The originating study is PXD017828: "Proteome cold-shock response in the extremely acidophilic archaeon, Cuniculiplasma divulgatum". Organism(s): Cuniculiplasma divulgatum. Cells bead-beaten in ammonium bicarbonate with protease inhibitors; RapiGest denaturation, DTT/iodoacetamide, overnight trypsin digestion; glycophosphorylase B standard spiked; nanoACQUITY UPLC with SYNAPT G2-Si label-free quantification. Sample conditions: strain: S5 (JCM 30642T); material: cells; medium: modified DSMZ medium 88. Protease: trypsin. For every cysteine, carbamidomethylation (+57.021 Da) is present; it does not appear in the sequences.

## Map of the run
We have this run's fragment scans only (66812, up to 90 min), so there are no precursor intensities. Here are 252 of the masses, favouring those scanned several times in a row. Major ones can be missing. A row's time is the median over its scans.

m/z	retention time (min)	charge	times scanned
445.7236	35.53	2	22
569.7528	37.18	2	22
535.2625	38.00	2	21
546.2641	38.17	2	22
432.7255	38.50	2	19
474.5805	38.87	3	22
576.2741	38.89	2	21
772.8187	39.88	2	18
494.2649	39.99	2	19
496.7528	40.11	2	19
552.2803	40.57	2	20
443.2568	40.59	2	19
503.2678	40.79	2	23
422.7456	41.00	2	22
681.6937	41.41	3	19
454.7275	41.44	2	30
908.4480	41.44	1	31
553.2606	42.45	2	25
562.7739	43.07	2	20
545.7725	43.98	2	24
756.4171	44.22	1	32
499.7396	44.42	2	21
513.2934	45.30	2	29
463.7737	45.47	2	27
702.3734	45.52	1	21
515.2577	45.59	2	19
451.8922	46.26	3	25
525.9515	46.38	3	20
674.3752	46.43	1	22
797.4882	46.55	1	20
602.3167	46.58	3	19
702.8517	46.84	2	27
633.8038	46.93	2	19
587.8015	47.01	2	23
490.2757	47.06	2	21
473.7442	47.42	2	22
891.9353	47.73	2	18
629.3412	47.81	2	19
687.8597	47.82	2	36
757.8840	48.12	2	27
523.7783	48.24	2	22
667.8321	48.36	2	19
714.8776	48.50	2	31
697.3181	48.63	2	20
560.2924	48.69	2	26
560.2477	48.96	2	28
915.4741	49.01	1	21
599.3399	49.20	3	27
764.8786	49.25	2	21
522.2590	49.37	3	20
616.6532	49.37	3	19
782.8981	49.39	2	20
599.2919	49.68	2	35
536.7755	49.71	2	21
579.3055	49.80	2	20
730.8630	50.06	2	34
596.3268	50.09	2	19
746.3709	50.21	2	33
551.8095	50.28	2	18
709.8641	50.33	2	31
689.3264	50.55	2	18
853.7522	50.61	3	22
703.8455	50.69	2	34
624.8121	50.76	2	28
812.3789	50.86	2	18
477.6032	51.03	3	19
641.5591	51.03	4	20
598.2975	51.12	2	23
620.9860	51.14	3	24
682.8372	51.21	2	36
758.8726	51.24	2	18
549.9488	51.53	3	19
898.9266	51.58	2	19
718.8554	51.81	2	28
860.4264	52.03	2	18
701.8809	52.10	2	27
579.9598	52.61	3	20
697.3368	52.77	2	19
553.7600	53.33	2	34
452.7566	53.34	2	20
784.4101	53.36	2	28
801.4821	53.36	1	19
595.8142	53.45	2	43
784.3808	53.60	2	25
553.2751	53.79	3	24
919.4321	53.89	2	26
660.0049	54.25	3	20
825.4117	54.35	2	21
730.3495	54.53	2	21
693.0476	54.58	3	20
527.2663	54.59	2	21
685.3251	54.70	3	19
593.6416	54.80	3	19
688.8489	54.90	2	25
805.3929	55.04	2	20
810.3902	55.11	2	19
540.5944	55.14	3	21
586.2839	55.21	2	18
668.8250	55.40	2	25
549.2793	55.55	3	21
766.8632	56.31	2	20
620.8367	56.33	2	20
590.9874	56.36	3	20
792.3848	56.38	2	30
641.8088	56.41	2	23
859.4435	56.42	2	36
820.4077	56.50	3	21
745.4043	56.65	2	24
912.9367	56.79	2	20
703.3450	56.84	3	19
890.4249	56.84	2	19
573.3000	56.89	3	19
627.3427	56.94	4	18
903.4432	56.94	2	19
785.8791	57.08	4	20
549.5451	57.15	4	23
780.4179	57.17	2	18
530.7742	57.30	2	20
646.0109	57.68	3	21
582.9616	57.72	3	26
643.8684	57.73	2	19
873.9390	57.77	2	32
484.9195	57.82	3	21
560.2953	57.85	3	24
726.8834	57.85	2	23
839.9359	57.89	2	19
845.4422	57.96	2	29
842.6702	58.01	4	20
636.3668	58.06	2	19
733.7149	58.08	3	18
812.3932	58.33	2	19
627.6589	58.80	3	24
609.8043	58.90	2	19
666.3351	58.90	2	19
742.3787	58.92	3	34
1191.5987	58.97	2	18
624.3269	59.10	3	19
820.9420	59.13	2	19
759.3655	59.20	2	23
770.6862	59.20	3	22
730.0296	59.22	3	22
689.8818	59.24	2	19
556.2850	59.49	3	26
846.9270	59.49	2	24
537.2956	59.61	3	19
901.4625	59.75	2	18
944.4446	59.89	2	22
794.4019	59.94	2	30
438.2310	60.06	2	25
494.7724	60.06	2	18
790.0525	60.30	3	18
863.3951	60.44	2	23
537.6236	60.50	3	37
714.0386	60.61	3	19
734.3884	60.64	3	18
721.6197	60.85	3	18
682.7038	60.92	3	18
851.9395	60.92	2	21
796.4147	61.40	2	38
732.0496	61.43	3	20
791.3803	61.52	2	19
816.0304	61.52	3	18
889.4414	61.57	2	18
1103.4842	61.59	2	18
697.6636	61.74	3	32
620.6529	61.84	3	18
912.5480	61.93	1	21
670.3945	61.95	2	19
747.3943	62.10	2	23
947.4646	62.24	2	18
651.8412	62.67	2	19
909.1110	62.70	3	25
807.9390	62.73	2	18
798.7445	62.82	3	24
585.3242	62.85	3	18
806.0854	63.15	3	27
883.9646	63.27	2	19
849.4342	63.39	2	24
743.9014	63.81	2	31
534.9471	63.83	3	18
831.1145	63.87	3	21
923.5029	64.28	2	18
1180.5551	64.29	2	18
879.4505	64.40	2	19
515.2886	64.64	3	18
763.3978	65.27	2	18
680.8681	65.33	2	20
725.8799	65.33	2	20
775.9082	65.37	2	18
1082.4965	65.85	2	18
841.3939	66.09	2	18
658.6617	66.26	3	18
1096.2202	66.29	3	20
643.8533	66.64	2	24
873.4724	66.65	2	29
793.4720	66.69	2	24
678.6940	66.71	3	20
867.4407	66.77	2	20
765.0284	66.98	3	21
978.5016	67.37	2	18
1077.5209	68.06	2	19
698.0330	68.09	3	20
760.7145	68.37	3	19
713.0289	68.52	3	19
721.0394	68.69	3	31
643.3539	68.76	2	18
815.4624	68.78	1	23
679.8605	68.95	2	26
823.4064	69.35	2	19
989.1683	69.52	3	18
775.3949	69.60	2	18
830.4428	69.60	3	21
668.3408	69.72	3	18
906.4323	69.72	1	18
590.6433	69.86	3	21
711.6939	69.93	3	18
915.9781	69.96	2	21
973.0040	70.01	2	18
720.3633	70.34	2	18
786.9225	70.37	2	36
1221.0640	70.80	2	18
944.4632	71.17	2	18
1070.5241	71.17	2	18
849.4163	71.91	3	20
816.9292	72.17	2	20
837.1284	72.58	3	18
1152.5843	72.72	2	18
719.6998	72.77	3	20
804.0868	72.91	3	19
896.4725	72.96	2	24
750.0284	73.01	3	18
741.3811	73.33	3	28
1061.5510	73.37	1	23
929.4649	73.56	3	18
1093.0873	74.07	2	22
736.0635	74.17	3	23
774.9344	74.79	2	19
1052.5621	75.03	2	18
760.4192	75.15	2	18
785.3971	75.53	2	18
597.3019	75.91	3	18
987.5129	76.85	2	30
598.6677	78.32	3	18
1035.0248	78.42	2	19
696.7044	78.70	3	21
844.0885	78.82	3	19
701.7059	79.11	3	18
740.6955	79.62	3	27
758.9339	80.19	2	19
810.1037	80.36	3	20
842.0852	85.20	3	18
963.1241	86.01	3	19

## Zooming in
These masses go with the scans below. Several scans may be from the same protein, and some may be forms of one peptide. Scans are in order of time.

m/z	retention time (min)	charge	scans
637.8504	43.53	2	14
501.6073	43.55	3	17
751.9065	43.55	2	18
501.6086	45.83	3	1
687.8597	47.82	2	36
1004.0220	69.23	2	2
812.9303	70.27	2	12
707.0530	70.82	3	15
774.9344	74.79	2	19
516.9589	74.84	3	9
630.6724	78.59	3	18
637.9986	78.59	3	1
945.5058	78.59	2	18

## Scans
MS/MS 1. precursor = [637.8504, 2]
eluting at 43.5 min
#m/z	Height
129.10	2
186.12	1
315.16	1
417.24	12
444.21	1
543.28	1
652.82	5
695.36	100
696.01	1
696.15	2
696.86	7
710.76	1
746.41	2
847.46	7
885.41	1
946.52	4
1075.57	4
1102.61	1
Peptide: TAGDATLEQIKK
Conf.: 60%
Next best: none
Marked peaks: 1102.61 = y10

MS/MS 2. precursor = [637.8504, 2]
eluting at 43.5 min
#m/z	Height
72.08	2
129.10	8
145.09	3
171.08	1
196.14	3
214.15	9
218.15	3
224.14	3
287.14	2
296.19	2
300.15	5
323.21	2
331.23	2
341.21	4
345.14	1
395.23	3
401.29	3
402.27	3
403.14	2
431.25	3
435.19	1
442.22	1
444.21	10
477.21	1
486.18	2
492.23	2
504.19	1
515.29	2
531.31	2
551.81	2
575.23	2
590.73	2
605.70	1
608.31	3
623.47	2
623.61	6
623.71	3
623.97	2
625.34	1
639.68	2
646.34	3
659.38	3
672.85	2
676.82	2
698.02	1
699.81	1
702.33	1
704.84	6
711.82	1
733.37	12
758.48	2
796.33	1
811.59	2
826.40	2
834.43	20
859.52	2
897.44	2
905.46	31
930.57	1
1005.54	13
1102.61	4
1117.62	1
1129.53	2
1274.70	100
Peptide: TAGDATLEQIKK
Conf.: 70%
Next best: none
Marked peaks: 758.48 = y6, 859.52 = y7, 930.57 = y8, 1102.61 = y10, 551.81 = y10 2+, 345.14 = b4, 145.09 = a2, 1274.70 = precursor

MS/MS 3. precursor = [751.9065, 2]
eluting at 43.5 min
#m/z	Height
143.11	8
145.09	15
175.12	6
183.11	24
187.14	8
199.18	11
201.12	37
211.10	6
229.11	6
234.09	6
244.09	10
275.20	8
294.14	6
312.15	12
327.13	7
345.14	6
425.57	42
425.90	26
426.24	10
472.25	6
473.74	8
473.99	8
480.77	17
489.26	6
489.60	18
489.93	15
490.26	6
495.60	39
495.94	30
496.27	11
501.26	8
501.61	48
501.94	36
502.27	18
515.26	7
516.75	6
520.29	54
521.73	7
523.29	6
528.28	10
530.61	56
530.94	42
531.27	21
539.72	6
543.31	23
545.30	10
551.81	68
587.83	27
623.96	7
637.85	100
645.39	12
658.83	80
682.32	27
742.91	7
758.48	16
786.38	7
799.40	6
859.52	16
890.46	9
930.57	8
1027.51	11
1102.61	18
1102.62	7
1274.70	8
Peptide: EVTAGDATLEQIKK
Conf.: 99%
Next best: none
Marked peaks: 275.20 = y2, 645.39 = y5, 758.48 = y6, 859.52 = y7, 930.57 = y8, 523.29 = y9 2+, 1102.61 = y10, 551.81 = y10 2+, 1274.70 = y12, 637.85 = y12 2+, 229.11 = b2, 211.10 = b2-H2O, 312.15 = b3-H2O, 201.12 = a2, 742.91 = precursor-H2O 2+

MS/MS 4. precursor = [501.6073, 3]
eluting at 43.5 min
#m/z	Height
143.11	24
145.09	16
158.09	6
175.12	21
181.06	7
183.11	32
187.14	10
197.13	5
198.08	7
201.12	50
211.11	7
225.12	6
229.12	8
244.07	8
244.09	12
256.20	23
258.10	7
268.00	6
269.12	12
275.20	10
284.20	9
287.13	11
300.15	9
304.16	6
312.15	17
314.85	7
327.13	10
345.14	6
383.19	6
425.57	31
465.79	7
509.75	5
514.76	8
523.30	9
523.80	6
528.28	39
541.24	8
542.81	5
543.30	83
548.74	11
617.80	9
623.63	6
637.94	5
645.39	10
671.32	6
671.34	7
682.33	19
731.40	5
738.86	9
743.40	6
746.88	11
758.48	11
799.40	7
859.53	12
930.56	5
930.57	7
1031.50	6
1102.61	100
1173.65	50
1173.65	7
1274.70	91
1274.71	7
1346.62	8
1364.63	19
Same neutral mass as scan 3, in a different charge state and at about the same time. Recurring here: that scan's b2, y5, y6, y7, y8, y9 2+, y10 and y12.
Peptide: EVTAGDATLEQIKK
Conf.: 99%
Next best: none
Marked peaks: 645.39 = y5, 758.48 = y6, 859.53 = y7, 930.56 = y8, 465.79 = y8 2+, 523.30 = y9 2+, 1102.61 = y10, 1173.65 = y11, 1274.70 = y12, 425.57 = y12 3+, 229.12 = b2, 542.81 = y10-H2O 2+, 543.30 = y10-NH3 2+, 211.11 = b2-H2O, 312.15 = b3-H2O, 383.19 = b4-H2O, 201.12 = a2

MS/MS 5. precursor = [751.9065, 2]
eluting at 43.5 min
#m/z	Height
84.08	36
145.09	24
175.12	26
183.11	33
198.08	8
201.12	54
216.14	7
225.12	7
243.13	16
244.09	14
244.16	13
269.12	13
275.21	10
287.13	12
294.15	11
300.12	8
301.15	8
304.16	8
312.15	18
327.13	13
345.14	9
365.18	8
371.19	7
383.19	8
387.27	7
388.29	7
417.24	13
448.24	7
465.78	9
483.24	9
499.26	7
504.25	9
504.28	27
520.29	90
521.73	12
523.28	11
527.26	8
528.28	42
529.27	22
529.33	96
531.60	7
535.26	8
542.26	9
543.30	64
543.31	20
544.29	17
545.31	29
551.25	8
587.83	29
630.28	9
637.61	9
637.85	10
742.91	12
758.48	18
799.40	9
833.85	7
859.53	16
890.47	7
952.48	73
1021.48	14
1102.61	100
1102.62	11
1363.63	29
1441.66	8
Same precursor as scan 3 and at about the same time. The peaks in common include that scan's y2, y6, y7, y10 and y12 2+.
Peptide: EVTAGDATLEQIKK
Conf.: 99%
Next best: none
Marked peaks: 275.21 = y2, 388.29 = y3, 758.48 = y6, 859.53 = y7, 465.78 = y8 2+, 1102.61 = y10, 637.85 = y12 2+, 543.30 = y10-NH3 2+, 312.15 = b3-H2O, 383.19 = b4-H2O, 201.12 = a2, 742.91 = precursor-H2O 2+, 345.14 = internal-TAGD, 371.19 = internal-LEQ

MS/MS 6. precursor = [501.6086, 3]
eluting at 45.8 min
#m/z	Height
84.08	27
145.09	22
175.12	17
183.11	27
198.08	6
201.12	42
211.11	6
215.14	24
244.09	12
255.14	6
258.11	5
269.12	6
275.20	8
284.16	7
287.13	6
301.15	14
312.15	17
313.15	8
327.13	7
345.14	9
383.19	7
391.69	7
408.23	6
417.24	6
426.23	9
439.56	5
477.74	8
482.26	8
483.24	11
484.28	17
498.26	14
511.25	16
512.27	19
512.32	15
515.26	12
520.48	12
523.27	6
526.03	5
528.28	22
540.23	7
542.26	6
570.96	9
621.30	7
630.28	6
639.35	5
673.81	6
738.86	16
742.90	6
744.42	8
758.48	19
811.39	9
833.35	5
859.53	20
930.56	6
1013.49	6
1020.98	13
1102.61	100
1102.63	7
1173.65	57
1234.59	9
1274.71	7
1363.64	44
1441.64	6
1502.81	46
The same precursor as scan 4, but 2 min later. The peaks in common include that scan's y6, y7, y8, y10, y11 and y12.
Peptide: EVTAGDATLEQIKK
Conf.: 99%
Next best: none
Marked peaks: 758.48 = y6, 859.53 = y7, 930.56 = y8, 1102.61 = y10, 1173.65 = y11, 1274.71 = y12, 211.11 = b2-H2O, 312.15 = b3-H2O, 383.19 = b4-H2O, 1502.81 = precursor, 345.14 = internal-TAGD, 484.28 = internal-LEQI

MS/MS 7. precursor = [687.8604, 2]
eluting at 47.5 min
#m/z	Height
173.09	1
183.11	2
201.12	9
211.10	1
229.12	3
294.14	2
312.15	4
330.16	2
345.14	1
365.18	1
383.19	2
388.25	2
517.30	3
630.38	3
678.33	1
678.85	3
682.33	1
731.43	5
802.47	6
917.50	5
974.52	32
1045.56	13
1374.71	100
Against scan 3, this peptide measures about 128.09 Da lighter. Shared peaks include scan 3's b2. Moved by the same mass: scan 3's y5 to 517.30 (y4 here), y6 to 630.38 (y5 here), y7 to 731.43 (y6 here), y8 to 802.47 (y7 here), y10 to 974.52 (y9 here).
Peptide: EVTAGDATLEQIK
Conf.: 99%
Next best: none
Marked peaks: 388.25 = y3, 517.30 = y4, 630.38 = y5, 731.43 = y6, 802.47 = y7, 917.50 = y8, 974.52 = y9, 1045.56 = y10, 229.12 = b2, 330.16 = b3, 211.10 = b2-H2O, 312.15 = b3-H2O, 383.19 = b4-H2O, 201.12 = a2, 678.85 = precursor-H2O 2+, 1374.71 = precursor, 345.14 = internal-TAGD

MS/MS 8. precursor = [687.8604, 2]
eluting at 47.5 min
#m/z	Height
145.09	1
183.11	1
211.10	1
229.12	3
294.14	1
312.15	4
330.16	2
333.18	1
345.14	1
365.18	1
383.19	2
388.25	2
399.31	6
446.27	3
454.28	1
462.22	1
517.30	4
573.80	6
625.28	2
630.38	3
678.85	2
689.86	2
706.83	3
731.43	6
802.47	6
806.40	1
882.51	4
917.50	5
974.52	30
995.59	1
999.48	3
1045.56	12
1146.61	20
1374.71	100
Same precursor as scan 7 and at about the same time. Recurring here: scan 7's y3, y4, y5, y6, y7, y8, y9 and y10.
Peptide: EVTAGDATLEQIK
Conf.: 99%
Next best: none
Marked peaks: 388.25 = y3, 517.30 = y4, 630.38 = y5, 731.43 = y6, 802.47 = y7, 917.50 = y8, 974.52 = y9, 1045.56 = y10, 1146.61 = y11, 573.80 = y11 2+, 229.12 = b2, 330.16 = b3, 211.10 = b2-H2O, 312.15 = b3-H2O, 383.19 = b4-H2O, 678.85 = precursor-H2O 2+, 1374.71 = precursor

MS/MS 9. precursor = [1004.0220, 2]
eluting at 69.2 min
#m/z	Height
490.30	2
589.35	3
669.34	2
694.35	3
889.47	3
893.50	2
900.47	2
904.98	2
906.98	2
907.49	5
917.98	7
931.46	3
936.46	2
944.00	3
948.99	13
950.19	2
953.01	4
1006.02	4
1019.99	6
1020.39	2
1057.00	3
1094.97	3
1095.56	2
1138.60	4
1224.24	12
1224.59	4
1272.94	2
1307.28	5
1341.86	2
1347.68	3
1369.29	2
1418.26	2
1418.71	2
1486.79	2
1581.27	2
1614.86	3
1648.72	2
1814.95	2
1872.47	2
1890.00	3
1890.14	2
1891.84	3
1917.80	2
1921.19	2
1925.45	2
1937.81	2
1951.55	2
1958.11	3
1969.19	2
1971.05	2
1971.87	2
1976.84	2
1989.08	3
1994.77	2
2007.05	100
Peptide: NTFILATGASETELLGDVR
Conf.: 60%
Next best: none
Marked peaks: 1347.68 = y13, 1418.71 = y14, 889.47 = b9, 1814.95 = b18-H2O, 2007.05 = precursor

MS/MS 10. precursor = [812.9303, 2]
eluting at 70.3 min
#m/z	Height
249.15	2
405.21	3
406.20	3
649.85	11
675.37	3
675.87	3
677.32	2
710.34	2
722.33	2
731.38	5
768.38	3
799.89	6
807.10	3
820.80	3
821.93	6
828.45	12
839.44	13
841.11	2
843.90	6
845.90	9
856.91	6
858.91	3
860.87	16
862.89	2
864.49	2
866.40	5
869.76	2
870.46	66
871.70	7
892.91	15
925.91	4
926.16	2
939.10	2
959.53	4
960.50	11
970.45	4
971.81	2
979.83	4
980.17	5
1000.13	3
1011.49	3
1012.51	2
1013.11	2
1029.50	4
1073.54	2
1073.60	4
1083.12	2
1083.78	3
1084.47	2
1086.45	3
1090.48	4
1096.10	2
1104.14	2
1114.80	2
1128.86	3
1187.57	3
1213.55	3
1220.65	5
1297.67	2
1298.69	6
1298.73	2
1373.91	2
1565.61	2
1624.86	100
Peptide: YLQFIAQEIISDGK
Conf.: 90%
Next best: none
Marked peaks: 406.20 = y4, 960.50 = y9, 1073.60 = y10, 1220.65 = y11, 405.21 = b3, 1624.86 = precursor

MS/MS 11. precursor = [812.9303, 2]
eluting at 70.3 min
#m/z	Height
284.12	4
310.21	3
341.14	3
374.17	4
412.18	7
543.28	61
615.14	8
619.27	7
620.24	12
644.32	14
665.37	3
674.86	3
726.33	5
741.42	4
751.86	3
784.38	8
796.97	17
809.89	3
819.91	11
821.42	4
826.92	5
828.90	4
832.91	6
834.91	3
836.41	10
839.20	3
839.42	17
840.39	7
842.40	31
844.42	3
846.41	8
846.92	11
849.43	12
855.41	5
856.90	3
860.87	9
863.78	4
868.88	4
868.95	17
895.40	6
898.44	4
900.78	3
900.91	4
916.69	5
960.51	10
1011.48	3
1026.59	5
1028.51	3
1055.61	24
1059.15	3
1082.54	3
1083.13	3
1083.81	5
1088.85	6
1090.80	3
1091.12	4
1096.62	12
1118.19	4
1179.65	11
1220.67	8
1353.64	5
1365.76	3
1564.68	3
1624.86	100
Peptide: YLQFIAQEIISDGK
Conf.: 60%
Next best: none
Marked peaks: 960.51 = y9, 1220.67 = y11, 674.86 = y12 2+, 665.37 = b5, 1624.86 = precursor

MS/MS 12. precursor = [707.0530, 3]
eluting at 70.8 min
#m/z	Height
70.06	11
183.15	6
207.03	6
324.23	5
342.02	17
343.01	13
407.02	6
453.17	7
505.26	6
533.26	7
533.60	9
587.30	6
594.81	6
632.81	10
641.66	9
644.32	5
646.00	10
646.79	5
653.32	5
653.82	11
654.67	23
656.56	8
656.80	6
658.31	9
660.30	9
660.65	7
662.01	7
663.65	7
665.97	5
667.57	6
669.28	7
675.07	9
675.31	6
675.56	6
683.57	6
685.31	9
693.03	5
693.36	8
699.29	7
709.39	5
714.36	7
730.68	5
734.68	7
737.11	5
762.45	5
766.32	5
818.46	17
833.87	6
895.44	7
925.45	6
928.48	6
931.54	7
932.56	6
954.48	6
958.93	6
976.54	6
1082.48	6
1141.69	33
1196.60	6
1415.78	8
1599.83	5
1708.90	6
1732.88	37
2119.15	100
Peptide: TKDFAGMQVPIILTVTDAAK
Conf.: 60%
Next best: none
Marked peaks: 505.26 = y5, 818.46 = y8, 931.54 = y9, 1141.69 = y11, 594.81 = b11 2+, 587.30 = y6-NH3, 2119.15 = precursor

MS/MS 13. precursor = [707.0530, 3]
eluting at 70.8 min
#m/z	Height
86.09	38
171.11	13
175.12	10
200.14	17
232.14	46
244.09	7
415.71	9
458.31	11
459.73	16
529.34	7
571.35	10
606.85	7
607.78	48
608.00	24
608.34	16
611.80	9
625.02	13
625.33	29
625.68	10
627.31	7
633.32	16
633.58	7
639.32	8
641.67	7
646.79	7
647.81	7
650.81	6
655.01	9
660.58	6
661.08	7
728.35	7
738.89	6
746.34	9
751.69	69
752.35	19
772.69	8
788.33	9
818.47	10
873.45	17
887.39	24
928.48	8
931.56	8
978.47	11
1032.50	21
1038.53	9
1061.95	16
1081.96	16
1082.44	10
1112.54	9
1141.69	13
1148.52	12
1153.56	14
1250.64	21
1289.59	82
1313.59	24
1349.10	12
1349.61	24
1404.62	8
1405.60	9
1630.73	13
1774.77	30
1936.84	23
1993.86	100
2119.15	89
Peptide: TKDFAGMQVPIILTVTDAAK
Conf.: 60%
Next best: none
Marked peaks: 818.47 = y8, 931.56 = y9, 1141.69 = y11, 571.35 = y11 2+, 978.47 = b9, 2119.15 = precursor

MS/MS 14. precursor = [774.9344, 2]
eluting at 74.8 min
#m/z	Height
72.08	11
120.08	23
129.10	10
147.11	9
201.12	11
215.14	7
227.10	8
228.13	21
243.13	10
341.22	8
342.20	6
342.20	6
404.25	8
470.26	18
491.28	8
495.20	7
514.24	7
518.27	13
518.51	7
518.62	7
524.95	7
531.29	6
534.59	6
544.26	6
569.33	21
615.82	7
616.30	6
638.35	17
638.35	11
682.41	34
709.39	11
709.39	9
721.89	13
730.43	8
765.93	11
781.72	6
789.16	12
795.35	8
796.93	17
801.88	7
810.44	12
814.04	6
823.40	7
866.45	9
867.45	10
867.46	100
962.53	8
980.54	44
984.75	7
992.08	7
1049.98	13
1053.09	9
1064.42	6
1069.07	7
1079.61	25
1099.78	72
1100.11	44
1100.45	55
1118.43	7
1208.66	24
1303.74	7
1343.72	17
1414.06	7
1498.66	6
Peptide: GAVLEVLGTAFSSGIK
Conf.: 99%
Next best: none
Marked peaks: 404.25 = y4, 491.28 = y5, 638.35 = y6, 709.39 = y7, 810.44 = y8, 867.46 = y9, 980.54 = y10, 1079.61 = y11, 1208.66 = y12, 228.13 = b3, 341.22 = b4, 470.26 = b5, 569.33 = b6, 682.41 = b7, 962.53 = y10-H2O, 1303.74 = y13-H2O, 765.93 = precursor-H2O 2+, 342.20 = internal-VLE

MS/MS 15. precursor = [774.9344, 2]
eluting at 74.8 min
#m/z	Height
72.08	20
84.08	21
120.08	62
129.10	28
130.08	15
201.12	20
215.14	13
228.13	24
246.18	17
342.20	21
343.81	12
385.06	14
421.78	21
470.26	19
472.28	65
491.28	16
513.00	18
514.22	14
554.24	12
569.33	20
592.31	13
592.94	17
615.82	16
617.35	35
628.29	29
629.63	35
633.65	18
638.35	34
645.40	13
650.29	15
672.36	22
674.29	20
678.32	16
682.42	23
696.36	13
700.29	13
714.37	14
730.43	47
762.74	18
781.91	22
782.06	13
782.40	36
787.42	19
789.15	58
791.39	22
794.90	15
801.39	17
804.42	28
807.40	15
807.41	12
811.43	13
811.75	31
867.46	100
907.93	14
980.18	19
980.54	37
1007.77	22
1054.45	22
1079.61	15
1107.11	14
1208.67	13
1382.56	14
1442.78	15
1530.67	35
The same precursor as scan 14 and at about the same time. Shared peaks include that scan's b6, b7, y5, y6, y9, y10, y11 and y12.
Peptide: GAVLEVLGTAFSSGIK
Conf.: 90%
Next best: none
Marked peaks: 491.28 = y5, 638.35 = y6, 867.46 = y9, 980.54 = y10, 1079.61 = y11, 1208.67 = y12, 228.13 = b3, 470.26 = b5, 569.33 = b6, 682.42 = b7, 342.20 = internal-VLE

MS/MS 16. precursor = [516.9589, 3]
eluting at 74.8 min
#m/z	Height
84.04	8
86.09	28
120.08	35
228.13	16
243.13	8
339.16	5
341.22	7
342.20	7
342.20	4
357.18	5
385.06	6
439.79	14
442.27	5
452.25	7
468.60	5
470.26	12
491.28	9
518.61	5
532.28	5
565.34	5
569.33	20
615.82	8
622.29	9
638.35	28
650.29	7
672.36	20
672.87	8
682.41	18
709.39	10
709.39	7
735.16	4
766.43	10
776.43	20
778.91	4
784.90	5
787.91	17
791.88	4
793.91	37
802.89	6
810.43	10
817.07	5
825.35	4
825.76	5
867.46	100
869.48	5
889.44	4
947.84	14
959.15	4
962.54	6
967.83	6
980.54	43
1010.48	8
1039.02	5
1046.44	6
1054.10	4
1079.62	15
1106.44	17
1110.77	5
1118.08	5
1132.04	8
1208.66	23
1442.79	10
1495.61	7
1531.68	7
The same neutral mass as scan 14, at another charge and at about the same time. Recurring here: scan 14's y5, y6, y7, y8, y9, y10, y11 and y12.
Peptide: GAVLEVLGTAFSSGIK
Conf.: 99%
Next best: none
Marked peaks: 491.28 = y5, 638.35 = y6, 709.39 = y7, 810.43 = y8, 867.46 = y9, 980.54 = y10, 1079.62 = y11, 1208.66 = y12, 228.13 = b3, 341.22 = b4, 470.26 = b5, 569.33 = b6, 682.41 = b7, 962.54 = y10-H2O, 452.25 = b5-H2O, 442.27 = a5, 342.20 = internal-VLE, 120.08 = imm F

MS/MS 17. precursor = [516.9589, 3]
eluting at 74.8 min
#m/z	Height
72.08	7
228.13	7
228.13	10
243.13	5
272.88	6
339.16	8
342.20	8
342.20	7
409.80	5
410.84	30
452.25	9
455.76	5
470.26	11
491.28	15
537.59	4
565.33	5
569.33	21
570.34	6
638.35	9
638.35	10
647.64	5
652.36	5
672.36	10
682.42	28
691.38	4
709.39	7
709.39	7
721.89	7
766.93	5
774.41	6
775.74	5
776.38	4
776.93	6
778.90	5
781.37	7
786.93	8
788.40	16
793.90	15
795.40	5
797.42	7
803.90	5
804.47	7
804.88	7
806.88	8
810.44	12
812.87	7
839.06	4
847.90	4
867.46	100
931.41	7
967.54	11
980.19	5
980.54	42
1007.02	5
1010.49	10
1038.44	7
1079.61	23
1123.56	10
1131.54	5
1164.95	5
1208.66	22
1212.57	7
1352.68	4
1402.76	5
Same precursor as scan 16 and at about the same time. The peaks in common include scan 16's y5, y6, y7, y8, y9, y10, y11 and y12.
Peptide: GAVLEVLGTAFSSGIK
Conf.: 99%
Next best: none
Marked peaks: 491.28 = y5, 638.35 = y6, 709.39 = y7, 810.44 = y8, 867.46 = y9, 980.54 = y10, 1079.61 = y11, 1208.66 = y12, 228.13 = b3, 470.26 = b5, 569.33 = b6, 682.42 = b7, 1402.76 = b15, 691.38 = y7-H2O, 652.36 = y13-H2O 2+, 452.25 = b5-H2O, 243.13 = internal-LE, 342.20 = internal-VLE

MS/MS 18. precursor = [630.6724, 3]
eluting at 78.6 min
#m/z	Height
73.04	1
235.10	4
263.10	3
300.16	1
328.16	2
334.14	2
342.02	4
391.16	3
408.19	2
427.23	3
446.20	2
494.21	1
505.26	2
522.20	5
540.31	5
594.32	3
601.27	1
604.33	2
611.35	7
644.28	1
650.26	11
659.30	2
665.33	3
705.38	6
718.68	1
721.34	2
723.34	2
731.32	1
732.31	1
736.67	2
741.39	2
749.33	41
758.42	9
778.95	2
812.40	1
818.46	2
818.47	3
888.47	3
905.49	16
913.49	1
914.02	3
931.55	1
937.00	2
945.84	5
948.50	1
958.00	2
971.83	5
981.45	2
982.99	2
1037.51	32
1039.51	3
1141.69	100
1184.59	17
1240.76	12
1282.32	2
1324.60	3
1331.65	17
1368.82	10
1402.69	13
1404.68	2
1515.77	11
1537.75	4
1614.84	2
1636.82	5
Peptide: DFAGMQVPIILTVTDAAK
Conf.: 99%
Next best: none
Marked peaks: 505.26 = y5, 604.33 = y6, 705.38 = y7, 818.46 = y8, 931.55 = y9, 1141.69 = y11, 1240.76 = y12, 1368.82 = y13, 778.95 = y15 2+, 263.10 = b2, 334.14 = b3, 391.16 = b4, 522.20 = b5, 650.26 = b6, 749.33 = b7, 731.32 = b7-H2O, 732.31 = b7-NH3, 235.10 = a2, 494.21 = a5, 721.34 = a7

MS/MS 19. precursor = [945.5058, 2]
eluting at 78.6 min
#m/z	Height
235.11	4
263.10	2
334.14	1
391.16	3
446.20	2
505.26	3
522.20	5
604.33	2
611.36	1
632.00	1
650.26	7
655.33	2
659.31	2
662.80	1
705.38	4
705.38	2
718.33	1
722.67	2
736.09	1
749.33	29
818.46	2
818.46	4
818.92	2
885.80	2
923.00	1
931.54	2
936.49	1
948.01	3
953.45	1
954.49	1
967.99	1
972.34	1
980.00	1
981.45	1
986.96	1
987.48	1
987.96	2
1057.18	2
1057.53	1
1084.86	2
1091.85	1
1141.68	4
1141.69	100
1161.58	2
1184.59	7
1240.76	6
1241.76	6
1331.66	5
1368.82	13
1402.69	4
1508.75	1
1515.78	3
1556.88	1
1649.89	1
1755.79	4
The same neutral mass as scan 18, in a different charge state and at about the same time. Recurring here: scan 18's y5, y6, y7, y8, y9, y11, y12 and y13.
Peptide: DFAGMQVPIILTVTDAAK
Conf.: 99%
Next best: none
Marked peaks: 505.26 = y5, 604.33 = y6, 705.38 = y7, 818.46 = y8, 931.54 = y9, 1141.68 = y11, 1240.76 = y12, 1368.82 = y13, 1556.88 = y15, 263.10 = b2, 334.14 = b3, 391.16 = b4, 522.20 = b5, 650.26 = b6, 749.33 = b7, 235.11 = a2, 936.49 = precursor-H2O 2+, 1241.76 = y12 isotope

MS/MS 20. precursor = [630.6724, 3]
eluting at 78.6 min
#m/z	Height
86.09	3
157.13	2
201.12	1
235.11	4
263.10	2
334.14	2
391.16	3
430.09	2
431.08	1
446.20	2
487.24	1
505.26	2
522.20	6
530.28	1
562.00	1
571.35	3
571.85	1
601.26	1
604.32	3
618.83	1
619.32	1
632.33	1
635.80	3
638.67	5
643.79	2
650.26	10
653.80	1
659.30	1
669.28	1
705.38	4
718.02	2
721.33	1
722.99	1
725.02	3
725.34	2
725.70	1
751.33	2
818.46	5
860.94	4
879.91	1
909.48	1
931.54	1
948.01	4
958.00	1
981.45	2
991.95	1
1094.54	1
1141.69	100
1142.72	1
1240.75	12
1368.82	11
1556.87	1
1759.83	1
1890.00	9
The same precursor as scan 18 and at about the same time. The peaks in common include scan 18's y5, y6, y7, y8, y9, y11, y12 and y13.
Peptide: DFAGMQVPIILTVTDAAK
Conf.: 99%
Next best: none
Marked peaks: 505.26 = y5, 604.32 = y6, 705.38 = y7, 818.46 = y8, 931.54 = y9, 1141.69 = y11, 571.35 = y11 2+, 1240.75 = y12, 1368.82 = y13, 1556.87 = y15, 263.10 = b2, 334.14 = b3, 391.16 = b4, 522.20 = b5, 650.26 = b6, 201.12 = y2-NH3, 235.11 = a2, 1890.00 = precursor

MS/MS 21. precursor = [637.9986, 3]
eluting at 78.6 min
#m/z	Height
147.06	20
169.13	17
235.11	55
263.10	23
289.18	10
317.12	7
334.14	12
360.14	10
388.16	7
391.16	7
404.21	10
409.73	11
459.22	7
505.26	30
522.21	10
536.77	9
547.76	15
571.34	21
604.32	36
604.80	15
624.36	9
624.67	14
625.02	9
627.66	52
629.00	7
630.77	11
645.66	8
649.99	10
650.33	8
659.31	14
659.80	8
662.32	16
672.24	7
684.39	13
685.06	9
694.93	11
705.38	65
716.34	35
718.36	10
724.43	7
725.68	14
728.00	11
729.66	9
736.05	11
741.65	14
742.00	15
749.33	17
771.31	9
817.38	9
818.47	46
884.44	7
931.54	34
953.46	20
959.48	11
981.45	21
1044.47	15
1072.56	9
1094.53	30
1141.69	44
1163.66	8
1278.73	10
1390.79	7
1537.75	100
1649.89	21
Peptide: unknown

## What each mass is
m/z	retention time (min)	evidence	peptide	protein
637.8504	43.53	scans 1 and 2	TAGDATLEQIKK (uncertain)	rpl11, if the peptide is right
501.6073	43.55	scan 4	EVTAGDATLEQIKK	rpl11
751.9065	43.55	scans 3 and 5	EVTAGDATLEQIKK	rpl11
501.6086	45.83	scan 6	EVTAGDATLEQIKK	rpl11
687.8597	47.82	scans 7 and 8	EVTAGDATLEQIK	rpl11
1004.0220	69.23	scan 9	NTFILATGASETELLGDVR (uncertain)	Predicted ATP-dependent protease family S16 (A0A1N5WAN4), if the peptide is right
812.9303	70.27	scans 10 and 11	YLQFIAQEIISDGK	Predicted ATP-dependent protease family S16 (A0A1N5WAN4)
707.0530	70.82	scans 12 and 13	TKDFAGMQVPIILTVTDAAK (uncertain)	rpl11, if the peptide is right
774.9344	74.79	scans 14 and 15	GAVLEVLGTAFSSGIK	rpl11
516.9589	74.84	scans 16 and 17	GAVLEVLGTAFSSGIK	rpl11
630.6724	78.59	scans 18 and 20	DFAGMQVPIILTVTDAAK	rpl11
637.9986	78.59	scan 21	not assigned	-
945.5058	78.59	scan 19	DFAGMQVPIILTVTDAAK	rpl11

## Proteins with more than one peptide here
- Scans 3, 4, 5, 6, 7, 8, 14, 15, 16, 17, 18, 19 and 20: 4 peptides of Large ribosomal subunit protein uL11 (rpl11, A0A1N5SI78). These scans cover residues 44-61, 92-105 and 121-136 of its 157 residues. Scans 1, 2, 12 and 13 may belong here too.